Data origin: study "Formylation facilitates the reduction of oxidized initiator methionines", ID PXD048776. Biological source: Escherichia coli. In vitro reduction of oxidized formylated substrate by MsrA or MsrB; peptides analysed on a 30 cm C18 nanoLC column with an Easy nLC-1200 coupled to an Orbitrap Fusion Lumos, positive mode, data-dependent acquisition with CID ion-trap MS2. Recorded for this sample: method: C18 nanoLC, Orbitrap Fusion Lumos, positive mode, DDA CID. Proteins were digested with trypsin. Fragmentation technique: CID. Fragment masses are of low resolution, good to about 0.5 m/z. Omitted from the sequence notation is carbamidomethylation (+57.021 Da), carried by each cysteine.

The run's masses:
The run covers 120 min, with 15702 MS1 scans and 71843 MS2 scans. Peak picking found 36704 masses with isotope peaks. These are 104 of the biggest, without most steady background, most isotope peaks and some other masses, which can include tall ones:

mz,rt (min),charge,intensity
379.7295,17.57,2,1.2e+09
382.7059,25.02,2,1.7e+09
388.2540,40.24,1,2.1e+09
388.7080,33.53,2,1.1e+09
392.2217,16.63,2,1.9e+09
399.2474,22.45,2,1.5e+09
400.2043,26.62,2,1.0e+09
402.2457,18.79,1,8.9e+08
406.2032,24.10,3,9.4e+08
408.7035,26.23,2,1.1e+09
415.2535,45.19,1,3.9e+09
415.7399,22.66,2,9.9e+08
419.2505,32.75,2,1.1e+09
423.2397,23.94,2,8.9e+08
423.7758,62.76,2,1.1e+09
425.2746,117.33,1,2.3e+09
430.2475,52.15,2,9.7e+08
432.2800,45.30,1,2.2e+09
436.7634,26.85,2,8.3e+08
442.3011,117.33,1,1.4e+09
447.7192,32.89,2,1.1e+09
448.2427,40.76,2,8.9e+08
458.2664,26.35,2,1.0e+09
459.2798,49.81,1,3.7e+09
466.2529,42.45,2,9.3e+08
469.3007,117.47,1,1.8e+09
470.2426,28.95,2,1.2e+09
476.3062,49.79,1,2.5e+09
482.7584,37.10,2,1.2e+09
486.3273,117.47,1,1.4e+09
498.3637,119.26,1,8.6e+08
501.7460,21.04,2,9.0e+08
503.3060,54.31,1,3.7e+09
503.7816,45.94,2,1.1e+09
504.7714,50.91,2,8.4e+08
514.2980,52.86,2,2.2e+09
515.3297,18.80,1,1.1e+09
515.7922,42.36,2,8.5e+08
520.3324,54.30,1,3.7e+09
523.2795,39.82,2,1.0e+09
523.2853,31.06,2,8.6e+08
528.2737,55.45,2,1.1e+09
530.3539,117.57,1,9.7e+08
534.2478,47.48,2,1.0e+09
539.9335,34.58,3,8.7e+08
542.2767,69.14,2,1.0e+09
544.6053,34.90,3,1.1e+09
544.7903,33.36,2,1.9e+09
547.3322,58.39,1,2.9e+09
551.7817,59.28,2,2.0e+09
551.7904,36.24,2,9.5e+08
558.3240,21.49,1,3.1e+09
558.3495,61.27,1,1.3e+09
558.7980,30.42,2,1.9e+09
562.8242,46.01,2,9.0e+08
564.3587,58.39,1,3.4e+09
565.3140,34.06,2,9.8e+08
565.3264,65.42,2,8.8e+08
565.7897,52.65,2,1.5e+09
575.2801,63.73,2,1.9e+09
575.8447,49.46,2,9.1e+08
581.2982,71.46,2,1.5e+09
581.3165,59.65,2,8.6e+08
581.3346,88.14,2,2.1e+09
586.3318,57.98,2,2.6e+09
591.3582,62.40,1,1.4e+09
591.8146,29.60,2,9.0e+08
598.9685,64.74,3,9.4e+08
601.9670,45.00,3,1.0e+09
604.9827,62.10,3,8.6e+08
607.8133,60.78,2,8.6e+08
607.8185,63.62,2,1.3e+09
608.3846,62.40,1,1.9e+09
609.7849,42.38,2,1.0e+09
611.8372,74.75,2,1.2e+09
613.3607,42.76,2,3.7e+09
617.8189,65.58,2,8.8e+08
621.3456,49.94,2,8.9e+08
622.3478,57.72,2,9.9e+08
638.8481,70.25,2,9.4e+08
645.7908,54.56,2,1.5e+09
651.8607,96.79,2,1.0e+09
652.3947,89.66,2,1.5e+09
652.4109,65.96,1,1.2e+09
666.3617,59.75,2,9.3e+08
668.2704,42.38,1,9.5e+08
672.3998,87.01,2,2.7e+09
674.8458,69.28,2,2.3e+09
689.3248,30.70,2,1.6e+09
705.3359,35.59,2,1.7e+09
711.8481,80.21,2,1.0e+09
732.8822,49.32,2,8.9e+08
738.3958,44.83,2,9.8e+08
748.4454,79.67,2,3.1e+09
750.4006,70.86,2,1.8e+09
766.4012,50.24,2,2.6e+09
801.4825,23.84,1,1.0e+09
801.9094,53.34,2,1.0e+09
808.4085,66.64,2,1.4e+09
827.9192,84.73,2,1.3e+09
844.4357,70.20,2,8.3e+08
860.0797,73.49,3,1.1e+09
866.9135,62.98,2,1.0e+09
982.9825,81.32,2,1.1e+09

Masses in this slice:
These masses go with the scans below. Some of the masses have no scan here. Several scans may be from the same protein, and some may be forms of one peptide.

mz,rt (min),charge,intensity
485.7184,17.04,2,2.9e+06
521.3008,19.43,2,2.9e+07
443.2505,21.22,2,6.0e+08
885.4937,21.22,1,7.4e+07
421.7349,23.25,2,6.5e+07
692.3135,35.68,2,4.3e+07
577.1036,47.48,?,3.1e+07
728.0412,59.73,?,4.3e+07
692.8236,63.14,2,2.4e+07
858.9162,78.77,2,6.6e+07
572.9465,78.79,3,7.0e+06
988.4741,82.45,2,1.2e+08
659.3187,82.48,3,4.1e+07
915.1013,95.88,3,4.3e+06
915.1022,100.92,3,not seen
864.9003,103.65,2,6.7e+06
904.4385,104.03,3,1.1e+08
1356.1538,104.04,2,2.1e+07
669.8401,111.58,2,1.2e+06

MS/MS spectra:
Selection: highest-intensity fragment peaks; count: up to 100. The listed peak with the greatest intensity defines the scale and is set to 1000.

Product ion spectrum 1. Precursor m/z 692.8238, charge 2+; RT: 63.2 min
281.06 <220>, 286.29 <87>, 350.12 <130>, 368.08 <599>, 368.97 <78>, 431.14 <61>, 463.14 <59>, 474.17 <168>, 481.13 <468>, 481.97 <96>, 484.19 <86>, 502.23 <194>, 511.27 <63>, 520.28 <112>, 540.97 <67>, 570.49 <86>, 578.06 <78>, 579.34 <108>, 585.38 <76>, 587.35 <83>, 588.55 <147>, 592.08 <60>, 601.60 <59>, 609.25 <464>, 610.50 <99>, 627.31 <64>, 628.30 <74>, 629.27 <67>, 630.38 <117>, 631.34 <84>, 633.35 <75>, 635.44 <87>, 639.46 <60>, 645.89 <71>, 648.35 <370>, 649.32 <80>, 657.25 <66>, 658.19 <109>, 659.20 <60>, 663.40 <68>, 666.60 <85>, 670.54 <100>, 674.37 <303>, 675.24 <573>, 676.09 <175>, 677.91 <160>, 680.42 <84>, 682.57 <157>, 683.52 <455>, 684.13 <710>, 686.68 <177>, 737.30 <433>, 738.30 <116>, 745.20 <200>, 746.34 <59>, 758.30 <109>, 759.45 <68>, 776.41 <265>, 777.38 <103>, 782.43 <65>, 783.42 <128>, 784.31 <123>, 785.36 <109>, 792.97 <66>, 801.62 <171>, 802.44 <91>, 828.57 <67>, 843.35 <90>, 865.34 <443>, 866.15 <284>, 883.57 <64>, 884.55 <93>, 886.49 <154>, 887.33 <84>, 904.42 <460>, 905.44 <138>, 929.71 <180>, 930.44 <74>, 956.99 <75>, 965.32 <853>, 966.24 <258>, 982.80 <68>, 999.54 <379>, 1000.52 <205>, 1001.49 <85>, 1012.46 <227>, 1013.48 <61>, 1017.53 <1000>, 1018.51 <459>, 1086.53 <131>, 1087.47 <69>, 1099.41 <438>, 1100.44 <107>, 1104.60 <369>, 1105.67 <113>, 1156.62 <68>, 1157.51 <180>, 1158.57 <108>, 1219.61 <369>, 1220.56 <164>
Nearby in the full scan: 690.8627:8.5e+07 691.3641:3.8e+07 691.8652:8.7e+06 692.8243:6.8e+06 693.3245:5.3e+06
Fragment ions: {"281.06": "y2", "368.08": "y3", "481.13": "y4", "609.25": "y5", "737.30": "y6", "865.34": "y7", "1012.46": "y8", "1099.41": "y9", "286.29": "b3", "520.28": "b5", "648.35": "b6", "776.41": "b7", "904.42": "b8", "1017.53": "b9", "1104.60": "b10", "1219.61": "b11", "350.12": "y3-H2O", "463.14": "y4-H2O", "502.23": "b5-H2O", "630.38": "b6-H2O", "758.30": "b7-H2O", "886.49": "b8-H2O", "999.54": "b9-H2O", "1086.53": "b10-H2O", "684.13": "p-H2O²⁺", "368.97": "y3 13C", "481.97": "y4 13C", "649.32": "b6 13C", "738.30": "y6 13C", "777.38": "b7 13C", "866.15": "y7 13C", "887.33": "b8-H2O 13C", "905.44": "b8 13C", "1013.48": "y8 13C", "1018.51": "b9 13C", "1100.44": "y9 13C", "1105.67": "b10 13C", "1220.56": "b11 13C"}
Proposed peptide: TIASFQQQLSDM[Oxidation]
How sure: near certain
Protein: Isocitrate lyase (aceA, P0A9G6)

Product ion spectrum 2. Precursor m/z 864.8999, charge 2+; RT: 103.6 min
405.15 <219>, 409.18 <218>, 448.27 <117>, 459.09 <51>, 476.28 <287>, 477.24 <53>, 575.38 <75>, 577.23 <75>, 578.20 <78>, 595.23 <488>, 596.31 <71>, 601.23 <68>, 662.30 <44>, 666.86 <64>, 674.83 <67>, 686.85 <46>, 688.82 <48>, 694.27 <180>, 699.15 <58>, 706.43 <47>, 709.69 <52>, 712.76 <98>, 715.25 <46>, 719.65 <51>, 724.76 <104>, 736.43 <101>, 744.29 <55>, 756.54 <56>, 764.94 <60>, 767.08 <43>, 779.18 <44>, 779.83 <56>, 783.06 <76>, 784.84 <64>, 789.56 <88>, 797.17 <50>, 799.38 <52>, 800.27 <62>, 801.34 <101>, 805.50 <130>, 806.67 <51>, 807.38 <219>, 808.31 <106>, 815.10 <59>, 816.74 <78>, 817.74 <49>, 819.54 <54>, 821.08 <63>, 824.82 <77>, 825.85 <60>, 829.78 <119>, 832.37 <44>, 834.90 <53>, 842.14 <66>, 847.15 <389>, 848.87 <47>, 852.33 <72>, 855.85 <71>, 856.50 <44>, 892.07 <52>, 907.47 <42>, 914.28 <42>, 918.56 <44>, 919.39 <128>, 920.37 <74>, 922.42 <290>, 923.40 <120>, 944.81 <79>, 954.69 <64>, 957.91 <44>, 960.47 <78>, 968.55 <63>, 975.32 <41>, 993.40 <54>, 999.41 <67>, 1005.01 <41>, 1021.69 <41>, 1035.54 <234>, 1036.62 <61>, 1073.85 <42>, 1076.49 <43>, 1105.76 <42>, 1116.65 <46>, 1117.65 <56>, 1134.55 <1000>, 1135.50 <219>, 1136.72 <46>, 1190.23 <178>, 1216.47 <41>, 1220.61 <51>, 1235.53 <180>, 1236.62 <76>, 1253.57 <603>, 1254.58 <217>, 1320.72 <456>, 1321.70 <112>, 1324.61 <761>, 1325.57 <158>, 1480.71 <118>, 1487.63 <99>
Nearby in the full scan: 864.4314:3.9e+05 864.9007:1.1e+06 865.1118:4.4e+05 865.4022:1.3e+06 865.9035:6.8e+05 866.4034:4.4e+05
Fragment ions: {"409.18": "y3", "595.23": "y4", "694.27": "y5", "993.40": "y8", "1253.57": "y10", "1324.61": "y11", "1487.63": "y12", "405.15": "b4", "476.28": "b5", "736.43": "b7", "1035.54": "b10", "1134.55": "b11", "1320.72": "b12", "1480.71": "b13", "577.23": "y4-H2O", "1235.53": "y10-H2O", "1116.65": "b11-H2O", "448.27": "a5", "807.38": "y6 or b8", "922.42": "y7 or b9", "477.24": "b5 13C", "596.31": "y4 13C", "1036.62": "b10 13C", "1135.50": "b11 13C", "1236.62": "y10-H2O 13C", "1254.58": "y10 13C", "1321.70": "b12 13C", "1325.57": "y11 13C"}
Proposed peptide: GLAYAPYADLVWCET
How sure: near certain
Protein: Isocitrate lyase (aceA, P0A9G6)

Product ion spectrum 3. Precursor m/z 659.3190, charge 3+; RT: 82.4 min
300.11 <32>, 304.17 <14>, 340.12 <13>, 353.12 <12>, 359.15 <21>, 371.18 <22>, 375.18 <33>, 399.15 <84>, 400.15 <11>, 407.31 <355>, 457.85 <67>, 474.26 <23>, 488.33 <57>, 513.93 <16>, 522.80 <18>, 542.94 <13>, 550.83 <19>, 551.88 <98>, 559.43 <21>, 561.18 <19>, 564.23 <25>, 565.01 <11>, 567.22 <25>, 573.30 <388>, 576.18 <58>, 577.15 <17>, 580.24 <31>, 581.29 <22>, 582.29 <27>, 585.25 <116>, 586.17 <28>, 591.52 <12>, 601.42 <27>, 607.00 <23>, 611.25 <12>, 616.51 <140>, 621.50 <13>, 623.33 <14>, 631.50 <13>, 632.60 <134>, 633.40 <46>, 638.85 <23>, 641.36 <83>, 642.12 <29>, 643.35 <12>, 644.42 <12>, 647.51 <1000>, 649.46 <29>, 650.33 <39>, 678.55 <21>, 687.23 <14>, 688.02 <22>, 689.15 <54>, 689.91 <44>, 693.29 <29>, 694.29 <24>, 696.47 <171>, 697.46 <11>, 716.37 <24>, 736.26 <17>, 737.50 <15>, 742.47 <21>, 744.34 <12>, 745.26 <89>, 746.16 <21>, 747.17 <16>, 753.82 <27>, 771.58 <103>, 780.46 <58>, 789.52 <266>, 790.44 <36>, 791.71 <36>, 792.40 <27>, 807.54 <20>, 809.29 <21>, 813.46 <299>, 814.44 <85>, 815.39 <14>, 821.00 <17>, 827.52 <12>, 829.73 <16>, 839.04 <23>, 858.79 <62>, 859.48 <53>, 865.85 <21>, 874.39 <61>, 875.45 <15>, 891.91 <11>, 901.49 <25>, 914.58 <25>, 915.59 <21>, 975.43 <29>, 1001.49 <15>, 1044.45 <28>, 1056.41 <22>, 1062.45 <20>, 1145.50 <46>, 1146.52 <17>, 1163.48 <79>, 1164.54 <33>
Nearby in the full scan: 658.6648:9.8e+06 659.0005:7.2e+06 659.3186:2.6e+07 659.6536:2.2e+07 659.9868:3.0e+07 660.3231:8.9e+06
Fragment ions: {"601.42": "y5", "716.37": "y6", "813.46": "y7", "407.31": "y7²⁺", "914.58": "y8", "457.85": "y8²⁺", "551.88": "y10²⁺", "616.51": "y11²⁺", "696.47": "y12²⁺", "789.52": "y13²⁺", "839.04": "y14²⁺", "300.11": "b3", "399.15": "b4", "585.25": "b5", "745.26": "b6", "874.39": "b7", "975.43": "b8", "1163.48": "b10", "582.29": "b10²⁺", "865.85": "b15²⁺", "901.49": "b16²⁺", "1044.45": "b9-H2O", "1145.50": "b10-H2O", "573.30": "b10-H2O²⁺", "400.15": "b4 13C", "586.17": "b5 13C", "746.16": "b6 13C", "814.44": "y7 13C", "875.45": "b7 13C", "1146.52": "b10-H2O 13C", "1164.54": "b10 13C"}
Proposed peptide: ADLVWCETSTPDLELAR
How sure: near certain
Protein: Isocitrate lyase (aceA, P0A9G6)

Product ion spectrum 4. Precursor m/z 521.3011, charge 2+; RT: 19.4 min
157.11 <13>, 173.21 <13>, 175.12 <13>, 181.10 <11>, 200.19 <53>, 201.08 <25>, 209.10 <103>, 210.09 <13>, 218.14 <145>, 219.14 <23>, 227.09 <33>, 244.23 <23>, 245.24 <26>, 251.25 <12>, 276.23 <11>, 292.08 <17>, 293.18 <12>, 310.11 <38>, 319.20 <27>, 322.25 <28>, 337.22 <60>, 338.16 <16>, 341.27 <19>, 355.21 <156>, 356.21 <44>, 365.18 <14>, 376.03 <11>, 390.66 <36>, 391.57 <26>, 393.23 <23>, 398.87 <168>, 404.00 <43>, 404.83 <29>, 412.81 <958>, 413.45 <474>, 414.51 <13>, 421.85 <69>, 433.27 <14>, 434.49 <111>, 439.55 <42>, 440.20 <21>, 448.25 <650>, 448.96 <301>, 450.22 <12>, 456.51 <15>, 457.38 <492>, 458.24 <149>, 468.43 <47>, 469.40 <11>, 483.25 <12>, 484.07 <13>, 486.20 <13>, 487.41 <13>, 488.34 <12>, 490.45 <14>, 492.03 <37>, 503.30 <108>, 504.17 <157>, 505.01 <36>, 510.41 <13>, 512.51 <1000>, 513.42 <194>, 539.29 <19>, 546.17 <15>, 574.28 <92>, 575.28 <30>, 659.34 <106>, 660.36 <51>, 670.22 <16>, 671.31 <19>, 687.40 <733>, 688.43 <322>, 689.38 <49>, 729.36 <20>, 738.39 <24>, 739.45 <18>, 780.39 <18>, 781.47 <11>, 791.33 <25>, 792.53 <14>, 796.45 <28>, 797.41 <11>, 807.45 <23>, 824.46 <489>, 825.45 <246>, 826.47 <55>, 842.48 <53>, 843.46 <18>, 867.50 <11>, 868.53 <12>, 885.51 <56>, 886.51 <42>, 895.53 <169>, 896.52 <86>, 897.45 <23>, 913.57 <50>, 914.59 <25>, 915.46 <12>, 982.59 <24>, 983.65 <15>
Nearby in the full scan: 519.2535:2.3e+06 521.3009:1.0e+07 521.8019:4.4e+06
Fragment ions: {"218.14": "y2", "355.21": "y3", "468.43": "y4", "738.39": "y7", "885.51": "y8", "503.30": "b4", "574.28": "b5", "687.40": "b6", "824.46": "b7", "412.81": "b7²⁺", "895.53": "b8", "448.25": "b8²⁺", "200.19": "y2-H2O", "337.22": "y3-H2O", "807.45": "b7-NH3", "659.34": "a6", "796.45": "a7", "512.51": "p-H2O²⁺", "356.21": "y3 13C", "469.40": "y4 13C", "575.28": "b5 13C", "688.43": "b6 13C", "825.45": "b7 13C", "896.52": "b8 13C"}
Proposed peptide: RFAQAIHAK
How sure: near certain
Protein: Isocitrate lyase (aceA, P0A9G6)

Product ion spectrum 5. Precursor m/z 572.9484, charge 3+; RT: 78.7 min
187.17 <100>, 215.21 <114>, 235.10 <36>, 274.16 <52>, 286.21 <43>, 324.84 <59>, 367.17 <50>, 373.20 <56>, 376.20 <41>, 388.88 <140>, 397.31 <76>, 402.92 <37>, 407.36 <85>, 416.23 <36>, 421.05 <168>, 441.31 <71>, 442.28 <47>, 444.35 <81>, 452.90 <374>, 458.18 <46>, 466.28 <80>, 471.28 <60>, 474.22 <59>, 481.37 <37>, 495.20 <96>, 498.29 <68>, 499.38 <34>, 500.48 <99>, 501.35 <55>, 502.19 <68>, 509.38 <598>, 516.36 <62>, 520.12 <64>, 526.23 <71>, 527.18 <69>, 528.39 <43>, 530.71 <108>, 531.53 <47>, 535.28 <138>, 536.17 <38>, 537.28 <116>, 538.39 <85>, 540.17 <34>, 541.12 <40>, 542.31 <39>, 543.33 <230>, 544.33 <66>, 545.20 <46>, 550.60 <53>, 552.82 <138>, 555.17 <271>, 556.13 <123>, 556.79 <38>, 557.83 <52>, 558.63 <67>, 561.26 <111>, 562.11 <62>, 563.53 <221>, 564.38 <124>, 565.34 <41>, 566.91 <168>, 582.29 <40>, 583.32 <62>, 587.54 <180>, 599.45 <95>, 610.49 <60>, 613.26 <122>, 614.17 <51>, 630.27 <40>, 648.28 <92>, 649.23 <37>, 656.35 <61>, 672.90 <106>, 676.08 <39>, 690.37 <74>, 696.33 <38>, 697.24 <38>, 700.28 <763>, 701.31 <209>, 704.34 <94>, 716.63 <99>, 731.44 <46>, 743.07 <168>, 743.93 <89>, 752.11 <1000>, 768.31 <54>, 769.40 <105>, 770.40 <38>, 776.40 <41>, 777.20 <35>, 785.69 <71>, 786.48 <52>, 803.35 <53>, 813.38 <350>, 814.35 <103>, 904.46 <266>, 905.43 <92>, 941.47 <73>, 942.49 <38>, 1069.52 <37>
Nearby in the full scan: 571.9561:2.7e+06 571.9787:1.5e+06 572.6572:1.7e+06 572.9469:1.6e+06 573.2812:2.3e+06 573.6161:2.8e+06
Against scan 1, this peptide measures about 332.19 Da heavier. The peaks in common include scan 1's b3, b6, b7 and b8. Moved by the same mass: scan 1's y2 to 613.26 (y5 here), y3 to 700.28 (y6 here), y4 to 813.38 (y7 here), y5 to 941.47 (y8 here), y6 to 1069.52 (y9 here).
Fragment ions: {"367.17": "y3", "498.29": "y4", "613.26": "y5", "700.28": "y6", "813.38": "y7", "407.36": "y7²⁺", "941.47": "y8", "471.28": "y8²⁺", "1069.52": "y9", "535.28": "y9²⁺", "599.45": "y10²⁺", "672.90": "y11²⁺", "716.63": "y12²⁺", "752.11": "y13²⁺", "215.21": "b2", "286.21": "b3", "373.20": "b4", "648.28": "b6", "776.40": "b7", "388.88": "b7²⁺", "904.46": "b8", "452.90": "b8²⁺", "509.38": "b9²⁺", "552.82": "b10²⁺", "704.34": "b13²⁺", "500.48": "b9-H2O²⁺", "187.17": "a2", "566.91": "p-H2O³⁺", "614.17": "y5 13C", "649.23": "b6 13C", "701.31": "y6 13C", "814.35": "y7 13C", "905.43": "b8 13C", "942.49": "y8 13C"}
Proposed peptide: TIASFQQQLSDMGYK
How sure: near certain
Protein: Isocitrate lyase (aceA, P0A9G6)

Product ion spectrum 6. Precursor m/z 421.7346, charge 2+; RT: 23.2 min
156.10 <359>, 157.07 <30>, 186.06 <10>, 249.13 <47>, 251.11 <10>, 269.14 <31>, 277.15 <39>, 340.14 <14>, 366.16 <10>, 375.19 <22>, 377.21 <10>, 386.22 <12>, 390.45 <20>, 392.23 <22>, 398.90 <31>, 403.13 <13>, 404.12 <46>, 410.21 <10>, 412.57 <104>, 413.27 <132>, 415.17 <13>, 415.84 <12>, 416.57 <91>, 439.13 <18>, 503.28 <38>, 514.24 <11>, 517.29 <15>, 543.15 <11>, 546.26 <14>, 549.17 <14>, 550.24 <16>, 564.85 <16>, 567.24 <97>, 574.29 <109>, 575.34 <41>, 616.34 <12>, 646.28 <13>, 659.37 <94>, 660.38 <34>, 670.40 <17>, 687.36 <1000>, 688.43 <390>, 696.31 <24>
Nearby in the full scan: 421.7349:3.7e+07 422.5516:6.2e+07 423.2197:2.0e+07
Compared with scan 4, the neutral mass is about 199.13 Da lighter. Shared peaks include scan 4's b4, b5 and b6. Shifted by that mass: scan 4's y3 to 156.10 (y1 here), y4 to 269.14 (y2 here).
Fragment ions: {"156.10": "y1", "269.14": "y2", "375.19": "b3", "503.28": "b4", "574.29": "b5", "687.36": "b6", "659.37": "a6", "412.57": "p-H2O²⁺", "575.34": "b5 13C", "688.43": "b6 13C"}
Proposed peptide: RFAQAIH
How sure: very likely
Protein: Isocitrate lyase (aceA, P0A9G6)

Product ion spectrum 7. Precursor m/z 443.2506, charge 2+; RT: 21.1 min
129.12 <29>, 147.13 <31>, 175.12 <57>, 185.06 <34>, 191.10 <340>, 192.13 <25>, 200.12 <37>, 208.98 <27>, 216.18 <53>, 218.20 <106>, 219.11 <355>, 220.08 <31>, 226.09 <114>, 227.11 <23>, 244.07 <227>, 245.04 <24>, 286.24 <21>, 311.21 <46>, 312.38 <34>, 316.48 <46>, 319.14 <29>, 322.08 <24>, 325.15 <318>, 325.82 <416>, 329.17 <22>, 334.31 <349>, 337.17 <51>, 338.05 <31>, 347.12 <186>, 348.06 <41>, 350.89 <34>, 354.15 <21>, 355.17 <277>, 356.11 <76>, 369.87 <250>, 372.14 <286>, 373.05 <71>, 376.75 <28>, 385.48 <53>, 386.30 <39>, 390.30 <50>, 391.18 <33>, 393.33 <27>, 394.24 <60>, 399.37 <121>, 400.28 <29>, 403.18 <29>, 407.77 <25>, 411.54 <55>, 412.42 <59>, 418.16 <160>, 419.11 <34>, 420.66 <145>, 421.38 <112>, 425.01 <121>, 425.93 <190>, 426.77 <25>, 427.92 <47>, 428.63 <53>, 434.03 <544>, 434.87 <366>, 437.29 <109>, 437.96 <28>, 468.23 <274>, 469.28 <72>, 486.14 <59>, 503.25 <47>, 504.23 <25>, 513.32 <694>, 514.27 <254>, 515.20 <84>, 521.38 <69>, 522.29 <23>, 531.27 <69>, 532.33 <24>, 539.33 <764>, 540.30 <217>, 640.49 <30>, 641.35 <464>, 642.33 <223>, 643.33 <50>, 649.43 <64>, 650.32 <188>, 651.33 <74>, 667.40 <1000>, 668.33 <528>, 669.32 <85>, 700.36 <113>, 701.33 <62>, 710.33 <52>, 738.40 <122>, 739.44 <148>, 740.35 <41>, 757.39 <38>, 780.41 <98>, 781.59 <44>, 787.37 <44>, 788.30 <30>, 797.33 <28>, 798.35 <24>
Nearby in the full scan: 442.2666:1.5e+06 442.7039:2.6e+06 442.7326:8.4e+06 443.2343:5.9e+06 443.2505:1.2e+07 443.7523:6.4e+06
Against scan 4, this peptide measures about 156.10 Da lighter. The peaks in common include that scan's y2, y3, y4 and y7. Shifted by that mass: scan 4's b4 to 347.12 (b3 here), b5 to 418.16 (b4 here), b6 to 531.27 (b5 here), b8 to 739.44 (b7 here).
Fragment ions: {"147.13": "y1", "218.20": "y2", "355.17": "y3", "468.23": "y4", "539.33": "y5", "667.40": "y6", "334.31": "y6²⁺", "738.40": "y7", "369.87": "y7²⁺", "219.11": "b2", "347.12": "b3", "418.16": "b4", "531.27": "b5", "739.44": "b7", "129.12": "y1-H2O", "200.12": "y2-H2O", "337.17": "y3-H2O", "329.17": "b3-H2O", "191.10": "a2", "319.14": "a3", "650.32": "b6-H2O or y6-NH3", "434.03": "p-H2O²⁺", "356.11": "y3 13C", "419.11": "b4 13C", "469.28": "y4 13C", "532.33": "b5 13C", "540.30": "y5 13C", "740.35": "b7 13C"}
Proposed peptide: FAQAIHAK
How sure: near certain
Protein: Isocitrate lyase (aceA, P0A9G6)

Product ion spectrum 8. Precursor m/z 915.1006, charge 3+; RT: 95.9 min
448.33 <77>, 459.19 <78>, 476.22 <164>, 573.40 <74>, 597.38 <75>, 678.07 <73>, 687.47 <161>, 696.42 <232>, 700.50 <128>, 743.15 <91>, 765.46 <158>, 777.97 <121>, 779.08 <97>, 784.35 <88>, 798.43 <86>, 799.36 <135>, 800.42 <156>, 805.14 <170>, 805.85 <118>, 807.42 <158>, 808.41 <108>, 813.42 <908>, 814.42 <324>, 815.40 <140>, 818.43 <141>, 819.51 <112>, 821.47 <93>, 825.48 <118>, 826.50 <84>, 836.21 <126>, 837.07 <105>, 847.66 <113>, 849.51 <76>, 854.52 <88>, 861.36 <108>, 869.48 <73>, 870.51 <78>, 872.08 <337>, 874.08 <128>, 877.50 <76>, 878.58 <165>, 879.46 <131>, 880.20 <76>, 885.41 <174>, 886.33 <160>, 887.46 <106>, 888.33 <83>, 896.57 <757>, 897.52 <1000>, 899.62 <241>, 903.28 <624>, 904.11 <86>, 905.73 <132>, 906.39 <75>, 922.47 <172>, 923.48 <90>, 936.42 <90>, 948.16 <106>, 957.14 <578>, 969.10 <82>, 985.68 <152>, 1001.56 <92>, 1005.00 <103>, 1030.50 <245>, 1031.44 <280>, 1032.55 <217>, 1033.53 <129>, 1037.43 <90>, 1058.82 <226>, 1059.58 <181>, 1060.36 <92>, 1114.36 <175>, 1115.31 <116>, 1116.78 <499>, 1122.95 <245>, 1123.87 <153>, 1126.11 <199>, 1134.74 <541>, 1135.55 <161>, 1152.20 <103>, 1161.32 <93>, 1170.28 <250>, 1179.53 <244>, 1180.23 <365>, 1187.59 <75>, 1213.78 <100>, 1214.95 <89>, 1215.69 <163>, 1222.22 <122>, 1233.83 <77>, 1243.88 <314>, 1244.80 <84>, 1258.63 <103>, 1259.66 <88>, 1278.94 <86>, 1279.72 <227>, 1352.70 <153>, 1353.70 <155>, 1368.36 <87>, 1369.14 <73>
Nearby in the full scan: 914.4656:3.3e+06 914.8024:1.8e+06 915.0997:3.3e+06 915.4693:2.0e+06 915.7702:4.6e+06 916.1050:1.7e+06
Fragment ions: {"813.42": "y7", "1001.56": "y9", "696.42": "y12²⁺", "969.10": "y16²⁺", "1134.74": "y19²⁺", "1170.28": "y20²⁺", "476.22": "b5", "573.40": "b6", "807.42": "b8", "922.47": "b9", "1352.70": "b12", "821.47": "b14²⁺", "872.08": "b15²⁺", "906.39": "b16-H2O²⁺", "957.14": "b17-H2O²⁺", "448.33": "a5", "814.42": "y7 13C", "923.48": "b9 13C", "1353.70": "b12 13C"}
Proposed peptide: GLAYAPYADLVW[Dioxidation]CETSTPDLELAR
How sure: toss-up
Protein: Isocitrate lyase (aceA, P0A9G6), if the peptide is right

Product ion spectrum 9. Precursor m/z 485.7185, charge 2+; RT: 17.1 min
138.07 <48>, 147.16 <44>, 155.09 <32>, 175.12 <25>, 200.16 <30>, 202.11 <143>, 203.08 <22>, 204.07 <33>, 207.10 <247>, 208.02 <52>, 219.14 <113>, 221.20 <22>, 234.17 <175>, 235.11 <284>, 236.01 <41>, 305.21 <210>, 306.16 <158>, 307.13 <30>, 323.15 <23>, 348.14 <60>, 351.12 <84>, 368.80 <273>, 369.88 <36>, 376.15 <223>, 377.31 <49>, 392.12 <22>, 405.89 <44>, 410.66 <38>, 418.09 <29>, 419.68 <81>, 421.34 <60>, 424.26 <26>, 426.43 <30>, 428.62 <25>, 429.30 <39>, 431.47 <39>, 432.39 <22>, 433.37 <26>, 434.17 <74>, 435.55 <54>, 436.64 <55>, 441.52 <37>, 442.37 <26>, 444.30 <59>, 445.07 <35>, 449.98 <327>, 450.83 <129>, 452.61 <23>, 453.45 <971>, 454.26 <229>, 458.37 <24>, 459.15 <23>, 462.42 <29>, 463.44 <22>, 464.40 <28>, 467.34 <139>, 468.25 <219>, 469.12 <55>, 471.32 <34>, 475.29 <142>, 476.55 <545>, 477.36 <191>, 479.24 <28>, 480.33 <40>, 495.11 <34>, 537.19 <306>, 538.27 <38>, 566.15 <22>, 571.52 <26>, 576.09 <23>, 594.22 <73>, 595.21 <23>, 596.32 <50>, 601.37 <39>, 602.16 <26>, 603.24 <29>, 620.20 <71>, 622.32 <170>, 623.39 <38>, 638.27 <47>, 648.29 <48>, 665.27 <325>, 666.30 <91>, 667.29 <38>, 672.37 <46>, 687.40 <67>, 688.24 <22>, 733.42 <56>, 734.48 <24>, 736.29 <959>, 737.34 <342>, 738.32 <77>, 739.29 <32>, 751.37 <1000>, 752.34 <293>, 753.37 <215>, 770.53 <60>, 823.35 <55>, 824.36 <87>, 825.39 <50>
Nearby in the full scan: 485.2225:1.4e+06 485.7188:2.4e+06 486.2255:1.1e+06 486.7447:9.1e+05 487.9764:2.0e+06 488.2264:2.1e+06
Fragment ions: {"147.16": "y1", "351.12": "y3", "537.19": "y5", "665.27": "y6", "736.29": "y7", "368.80": "y7²⁺", "235.11": "b2", "306.16": "b3", "434.17": "b4", "620.20": "b6", "824.36": "b8", "648.29": "y6-NH3", "603.24": "b6-NH3", "207.10": "a2", "476.55": "p-H2O²⁺", "538.27": "y5 13C", "666.30": "y6 13C", "737.34": "y7 13C", "825.39": "b8 13C"}
Proposed peptide: AYAQGEGM[Oxidation]K
How sure: near certain
Protein: Isocitrate lyase (aceA, P0A9G6)

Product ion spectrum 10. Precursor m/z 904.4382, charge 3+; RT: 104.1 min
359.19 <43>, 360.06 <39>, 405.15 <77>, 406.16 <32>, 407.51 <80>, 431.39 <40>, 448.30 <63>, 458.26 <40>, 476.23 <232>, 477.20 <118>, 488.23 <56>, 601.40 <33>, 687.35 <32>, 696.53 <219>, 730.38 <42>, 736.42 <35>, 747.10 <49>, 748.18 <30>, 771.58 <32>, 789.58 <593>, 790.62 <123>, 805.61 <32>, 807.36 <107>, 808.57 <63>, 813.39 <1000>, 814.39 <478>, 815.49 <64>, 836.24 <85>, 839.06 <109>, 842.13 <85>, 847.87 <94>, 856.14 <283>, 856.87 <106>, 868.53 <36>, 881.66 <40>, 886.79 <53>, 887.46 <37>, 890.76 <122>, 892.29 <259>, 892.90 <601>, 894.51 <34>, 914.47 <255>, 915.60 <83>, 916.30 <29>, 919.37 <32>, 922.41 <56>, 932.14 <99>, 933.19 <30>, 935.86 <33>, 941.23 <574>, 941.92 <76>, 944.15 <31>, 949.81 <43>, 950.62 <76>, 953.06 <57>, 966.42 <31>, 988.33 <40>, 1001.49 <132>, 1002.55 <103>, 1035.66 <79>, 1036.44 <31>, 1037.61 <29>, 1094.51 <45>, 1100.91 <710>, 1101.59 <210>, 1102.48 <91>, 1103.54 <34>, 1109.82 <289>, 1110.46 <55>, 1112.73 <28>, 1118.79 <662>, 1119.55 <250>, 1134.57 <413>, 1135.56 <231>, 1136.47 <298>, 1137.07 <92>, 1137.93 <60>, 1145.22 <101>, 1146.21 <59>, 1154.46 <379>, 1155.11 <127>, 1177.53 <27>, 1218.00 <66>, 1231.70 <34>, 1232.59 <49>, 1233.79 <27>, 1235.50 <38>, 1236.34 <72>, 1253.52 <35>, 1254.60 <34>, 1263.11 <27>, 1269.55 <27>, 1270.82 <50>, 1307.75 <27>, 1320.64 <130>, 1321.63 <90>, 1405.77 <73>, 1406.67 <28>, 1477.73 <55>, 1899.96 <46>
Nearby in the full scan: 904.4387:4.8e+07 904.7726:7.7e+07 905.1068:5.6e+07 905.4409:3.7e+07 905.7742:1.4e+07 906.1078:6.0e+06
Relative to scan 3, the neutral mass is about 735.36 Da heavier. Recurring here: that scan's y5, y7, y8, y12²⁺, y13²⁺ and y14²⁺. Shifted by that mass: that scan's b4 to 1134.57 (b11 here), b5 to 1320.64 (b12 here).
Fragment ions: {"359.19": "y3", "488.23": "y4", "601.40": "y5", "813.39": "y7", "914.47": "y8", "1001.49": "y9", "1231.70": "y11", "696.53": "y12²⁺", "789.58": "y13²⁺", "839.06": "y14²⁺", "953.06": "y16²⁺", "1118.79": "y19²⁺", "1154.46": "y20²⁺", "1235.50": "y21²⁺", "405.15": "b4", "476.23": "b5", "736.42": "b7", "807.36": "b8", "922.41": "b9", "1134.57": "b11", "1320.64": "b12", "856.14": "b15²⁺", "687.35": "y12-H2O²⁺", "1145.22": "y20-H2O²⁺", "941.23": "b17-H2O²⁺", "814.39": "y7 13C", "915.60": "y8 13C", "1002.55": "y9 13C", "1135.56": "b11 13C", "1321.63": "b12 13C"}
Proposed peptide: GLAYAPYADLVWCETSTPDLELAR
How sure: near certain
Protein: Isocitrate lyase (aceA, P0A9G6)

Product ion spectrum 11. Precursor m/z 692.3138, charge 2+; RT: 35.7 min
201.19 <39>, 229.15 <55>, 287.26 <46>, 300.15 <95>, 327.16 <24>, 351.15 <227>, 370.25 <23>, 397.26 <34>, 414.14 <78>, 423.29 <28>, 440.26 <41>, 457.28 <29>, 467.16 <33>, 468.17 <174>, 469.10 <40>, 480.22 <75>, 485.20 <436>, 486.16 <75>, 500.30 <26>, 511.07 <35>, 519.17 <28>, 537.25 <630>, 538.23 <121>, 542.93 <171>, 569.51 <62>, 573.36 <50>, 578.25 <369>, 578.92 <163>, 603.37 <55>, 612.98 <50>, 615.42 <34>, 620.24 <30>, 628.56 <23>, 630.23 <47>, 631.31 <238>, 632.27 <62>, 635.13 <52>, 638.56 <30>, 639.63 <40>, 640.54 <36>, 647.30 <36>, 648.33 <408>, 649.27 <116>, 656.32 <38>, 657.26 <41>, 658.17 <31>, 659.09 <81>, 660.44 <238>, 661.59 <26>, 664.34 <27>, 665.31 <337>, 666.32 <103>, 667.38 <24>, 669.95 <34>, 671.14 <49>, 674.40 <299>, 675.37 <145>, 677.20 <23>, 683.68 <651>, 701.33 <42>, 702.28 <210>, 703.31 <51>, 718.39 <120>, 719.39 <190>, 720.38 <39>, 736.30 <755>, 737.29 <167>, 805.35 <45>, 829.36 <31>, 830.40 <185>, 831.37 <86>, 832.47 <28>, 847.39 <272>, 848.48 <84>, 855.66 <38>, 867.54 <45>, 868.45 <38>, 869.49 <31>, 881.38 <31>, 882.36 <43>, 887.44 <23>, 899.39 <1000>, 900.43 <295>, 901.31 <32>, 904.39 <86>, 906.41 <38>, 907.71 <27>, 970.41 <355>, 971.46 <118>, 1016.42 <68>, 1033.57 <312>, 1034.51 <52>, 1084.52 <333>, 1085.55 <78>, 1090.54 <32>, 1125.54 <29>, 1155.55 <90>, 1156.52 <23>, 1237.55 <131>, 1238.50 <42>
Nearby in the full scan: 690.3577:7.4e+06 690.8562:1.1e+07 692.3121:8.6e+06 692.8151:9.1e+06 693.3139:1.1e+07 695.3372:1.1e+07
Against scan 9, the neutral mass is about 413.19 Da heavier. Recurring here: scan 9's y3, y5, y6 and y7. Moved by the same mass: that scan's b2 to 648.33 (b6 here), b3 to 719.39 (b7 here), b4 to 847.39 (b8 here), b6 to 1033.57 (b10 here), b8 to 1237.55 (b12 here).
Fragment ions: {"351.15": "y3", "480.22": "y4", "537.25": "y5", "665.31": "y6", "736.30": "y7", "899.39": "y8", "970.41": "y9", "1084.52": "y10", "542.93": "y10²⁺", "1155.55": "y11", "578.25": "y11²⁺", "229.15": "b2", "300.15": "b3", "414.14": "b4", "485.20": "b5", "648.33": "b6", "719.39": "b7", "847.39": "b8", "904.39": "b9", "1033.57": "b10", "1090.54": "b11", "1237.55": "b12", "647.30": "y6-H2O", "718.39": "y7-H2O", "881.38": "y8-H2O", "882.36": "y8-NH3", "397.26": "b4-NH3", "467.16": "b5-H2O", "468.17": "b5-NH3", "630.23": "b6-H2O", "631.31": "b6-NH3", "701.33": "b7-H2O", "702.28": "b7-NH3", "829.36": "b8-H2O", "830.40": "b8-NH3", "887.44": "b9-NH3", "1016.42": "b10-NH3", "201.19": "a2", "457.28": "a5", "683.68": "p-H2O²⁺", "469.10": "b5-NH3 13C", "486.16": "b5 13C", "538.23": "y5 13C", "632.27": "b6-NH3 13C", "649.27": "b6 13C", "666.32": "y6 13C", "703.31": "b7-NH3 13C", "720.38": "b7 13C", "737.29": "y7 13C", "831.37": "b8-NH3 13C", "848.48": "b8 13C", "900.43": "y8 13C", "971.46": "y9 13C", "1034.51": "b10 13C", "1085.55": "y10 13C", "1156.52": "y11 13C", "1238.50": "b12 13C"}
Proposed peptide: DLANAYAQGEGM[Oxidation]K
How sure: near certain
Protein: Isocitrate lyase (aceA, P0A9G6)

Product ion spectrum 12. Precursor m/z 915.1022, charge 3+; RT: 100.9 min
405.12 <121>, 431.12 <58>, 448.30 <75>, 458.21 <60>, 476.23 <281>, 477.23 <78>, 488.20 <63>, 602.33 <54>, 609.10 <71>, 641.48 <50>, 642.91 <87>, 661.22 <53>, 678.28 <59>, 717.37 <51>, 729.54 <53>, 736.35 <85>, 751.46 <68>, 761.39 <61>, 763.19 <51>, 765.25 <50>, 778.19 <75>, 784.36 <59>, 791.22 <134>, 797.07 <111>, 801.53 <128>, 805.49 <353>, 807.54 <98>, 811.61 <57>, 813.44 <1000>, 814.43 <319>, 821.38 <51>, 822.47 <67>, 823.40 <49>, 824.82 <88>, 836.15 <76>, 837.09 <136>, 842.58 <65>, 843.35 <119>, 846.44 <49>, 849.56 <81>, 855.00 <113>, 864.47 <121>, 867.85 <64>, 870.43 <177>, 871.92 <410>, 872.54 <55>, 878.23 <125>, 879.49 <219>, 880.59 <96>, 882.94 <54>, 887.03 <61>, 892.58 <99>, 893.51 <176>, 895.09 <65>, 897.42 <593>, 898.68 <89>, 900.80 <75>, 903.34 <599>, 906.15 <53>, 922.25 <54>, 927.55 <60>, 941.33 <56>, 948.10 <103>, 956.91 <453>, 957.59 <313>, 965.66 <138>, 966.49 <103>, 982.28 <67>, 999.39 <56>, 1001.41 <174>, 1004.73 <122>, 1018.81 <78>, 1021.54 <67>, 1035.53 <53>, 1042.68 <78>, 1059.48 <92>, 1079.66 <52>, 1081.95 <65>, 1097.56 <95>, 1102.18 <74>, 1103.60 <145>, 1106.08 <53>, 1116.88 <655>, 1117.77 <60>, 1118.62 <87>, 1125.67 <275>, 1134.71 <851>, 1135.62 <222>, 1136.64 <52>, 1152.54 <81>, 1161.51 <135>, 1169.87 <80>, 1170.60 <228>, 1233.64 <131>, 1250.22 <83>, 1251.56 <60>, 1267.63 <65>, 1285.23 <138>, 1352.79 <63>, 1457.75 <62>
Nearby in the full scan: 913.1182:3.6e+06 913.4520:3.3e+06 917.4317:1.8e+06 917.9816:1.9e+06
Compared with scan 10, this peptide measures about 31.99 Da heavier. Shared peaks include scan 10's b4, b5, b7, b8, y4, y7 and y9. Moved by the same mass, divided by the ion's charge: that scan's b12 to 1352.79, b15²⁺ to 871.92, y13²⁺ to 805.49, y14²⁺ to 855.00, y21²⁺ to 1251.56.
Fragment ions: {"488.20": "y4", "813.44": "y7", "1001.41": "y9", "805.49": "y13²⁺", "855.00": "y14²⁺", "1004.73": "y17²⁺", "1251.56": "y21²⁺", "405.12": "b4", "476.23": "b5", "736.35": "b7", "807.54": "b8", "1035.53": "b10", "1352.79": "b12", "821.38": "b14²⁺", "871.92": "b15²⁺", "1285.23": "b23²⁺", "897.42": "y8-NH3", "1125.67": "y19-H2O²⁺", "956.91": "b17-H2O²⁺", "1134.71": "y19²⁺ or b11", "477.23": "b5 13C", "814.43": "y7 13C"}
Proposed peptide: GLAYAPYADLVW[Dioxidation]CETSTPDLELAR
How sure: very likely
Protein: Isocitrate lyase (aceA, P0A9G6)

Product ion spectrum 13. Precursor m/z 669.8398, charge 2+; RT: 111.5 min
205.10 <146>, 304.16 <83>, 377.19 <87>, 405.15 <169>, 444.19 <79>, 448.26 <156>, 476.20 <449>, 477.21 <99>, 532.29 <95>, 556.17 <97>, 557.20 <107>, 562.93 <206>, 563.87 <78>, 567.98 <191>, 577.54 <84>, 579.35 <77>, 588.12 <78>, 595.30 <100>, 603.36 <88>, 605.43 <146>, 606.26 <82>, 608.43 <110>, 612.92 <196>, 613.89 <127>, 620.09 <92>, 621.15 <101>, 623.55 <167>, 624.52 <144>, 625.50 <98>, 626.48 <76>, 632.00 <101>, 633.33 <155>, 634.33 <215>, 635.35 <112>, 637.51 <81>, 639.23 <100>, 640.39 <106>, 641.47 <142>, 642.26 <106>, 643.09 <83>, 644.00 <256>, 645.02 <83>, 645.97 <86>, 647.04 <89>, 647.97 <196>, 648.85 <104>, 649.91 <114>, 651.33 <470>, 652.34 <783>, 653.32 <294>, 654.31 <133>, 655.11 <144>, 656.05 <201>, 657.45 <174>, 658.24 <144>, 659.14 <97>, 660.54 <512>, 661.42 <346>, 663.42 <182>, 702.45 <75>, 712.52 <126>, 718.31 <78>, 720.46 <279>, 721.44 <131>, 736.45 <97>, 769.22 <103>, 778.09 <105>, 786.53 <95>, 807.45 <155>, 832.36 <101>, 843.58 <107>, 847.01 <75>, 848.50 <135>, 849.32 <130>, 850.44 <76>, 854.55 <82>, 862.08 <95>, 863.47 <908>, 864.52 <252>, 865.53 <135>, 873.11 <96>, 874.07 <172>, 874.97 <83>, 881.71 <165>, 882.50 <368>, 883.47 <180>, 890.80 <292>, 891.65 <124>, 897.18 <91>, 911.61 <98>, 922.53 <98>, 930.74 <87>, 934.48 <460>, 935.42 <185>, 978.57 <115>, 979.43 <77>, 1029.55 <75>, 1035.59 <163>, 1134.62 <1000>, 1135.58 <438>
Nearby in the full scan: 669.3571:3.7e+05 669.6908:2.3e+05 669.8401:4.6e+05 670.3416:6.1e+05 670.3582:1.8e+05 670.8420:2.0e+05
Relative to scan 2, the neutral mass is about 390.12 Da lighter. Recurring here: scan 2's b4, b5, b7, b10 and b11. Shifted by that mass: scan 2's y4 to 205.10 (y1 here), y5 to 304.16 (y2 here), y8 to 603.36 (y5 here), y10 to 863.47 (y7 here), y11 to 934.48 (y8 here).
Fragment ions: {"205.10": "y1", "304.16": "y2", "532.29": "y4", "603.36": "y5", "863.47": "y7", "934.48": "y8", "405.15": "b4", "476.20": "b5", "736.45": "b7", "807.45": "b8", "922.53": "b9", "1035.59": "b10", "1134.62": "b11", "718.31": "b7-H2O", "377.19": "a4", "448.26": "a5", "660.54": "p-H2O²⁺", "477.21": "b5 13C", "864.52": "y7 13C", "935.42": "y8 13C", "1135.58": "b11 13C"}
Proposed peptide: GLAYAPYADLVW
How sure: near certain
Protein: Isocitrate lyase (aceA, P0A9G6)

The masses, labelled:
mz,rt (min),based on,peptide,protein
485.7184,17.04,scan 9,AYAQGEGM[Oxidation]K,aceA
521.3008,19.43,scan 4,RFAQAIHAK,aceA
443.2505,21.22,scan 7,FAQAIHAK,aceA
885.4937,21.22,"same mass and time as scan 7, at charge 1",FAQAIHAK,aceA
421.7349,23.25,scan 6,RFAQAIH,aceA
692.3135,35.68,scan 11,DLANAYAQGEGM[Oxidation]K,aceA
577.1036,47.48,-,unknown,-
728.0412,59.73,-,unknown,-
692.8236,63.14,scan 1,TIASFQQQLSDM[Oxidation],aceA
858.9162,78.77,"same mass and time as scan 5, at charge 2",TIASFQQQLSDMGYK,aceA
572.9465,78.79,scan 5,TIASFQQQLSDMGYK,aceA
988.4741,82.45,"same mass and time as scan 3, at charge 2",ADLVWCETSTPDLELAR,aceA
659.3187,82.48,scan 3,ADLVWCETSTPDLELAR,aceA
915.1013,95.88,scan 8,GLAYAPYADLVW[Dioxidation]CETSTPDLELAR (only a guess),"aceA, if the peptide is right"
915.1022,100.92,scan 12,GLAYAPYADLVW[Dioxidation]CETSTPDLELAR,aceA
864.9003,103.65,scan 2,GLAYAPYADLVWCET,aceA
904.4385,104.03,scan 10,GLAYAPYADLVWCETSTPDLELAR,aceA
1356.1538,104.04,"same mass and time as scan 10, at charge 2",GLAYAPYADLVWCETSTPDLELAR,aceA
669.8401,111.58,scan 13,GLAYAPYADLVW,aceA

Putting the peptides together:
- Scans 1, 2, 3, 4, 5, 6, 7, 9, 10, 11, 12 and 13: 11 peptides of Isocitrate lyase (aceA, P0A9G6). These scans cover residues 276-308, 332-346 and 364-376 of its 434 residues. Scan 8 may belong here too.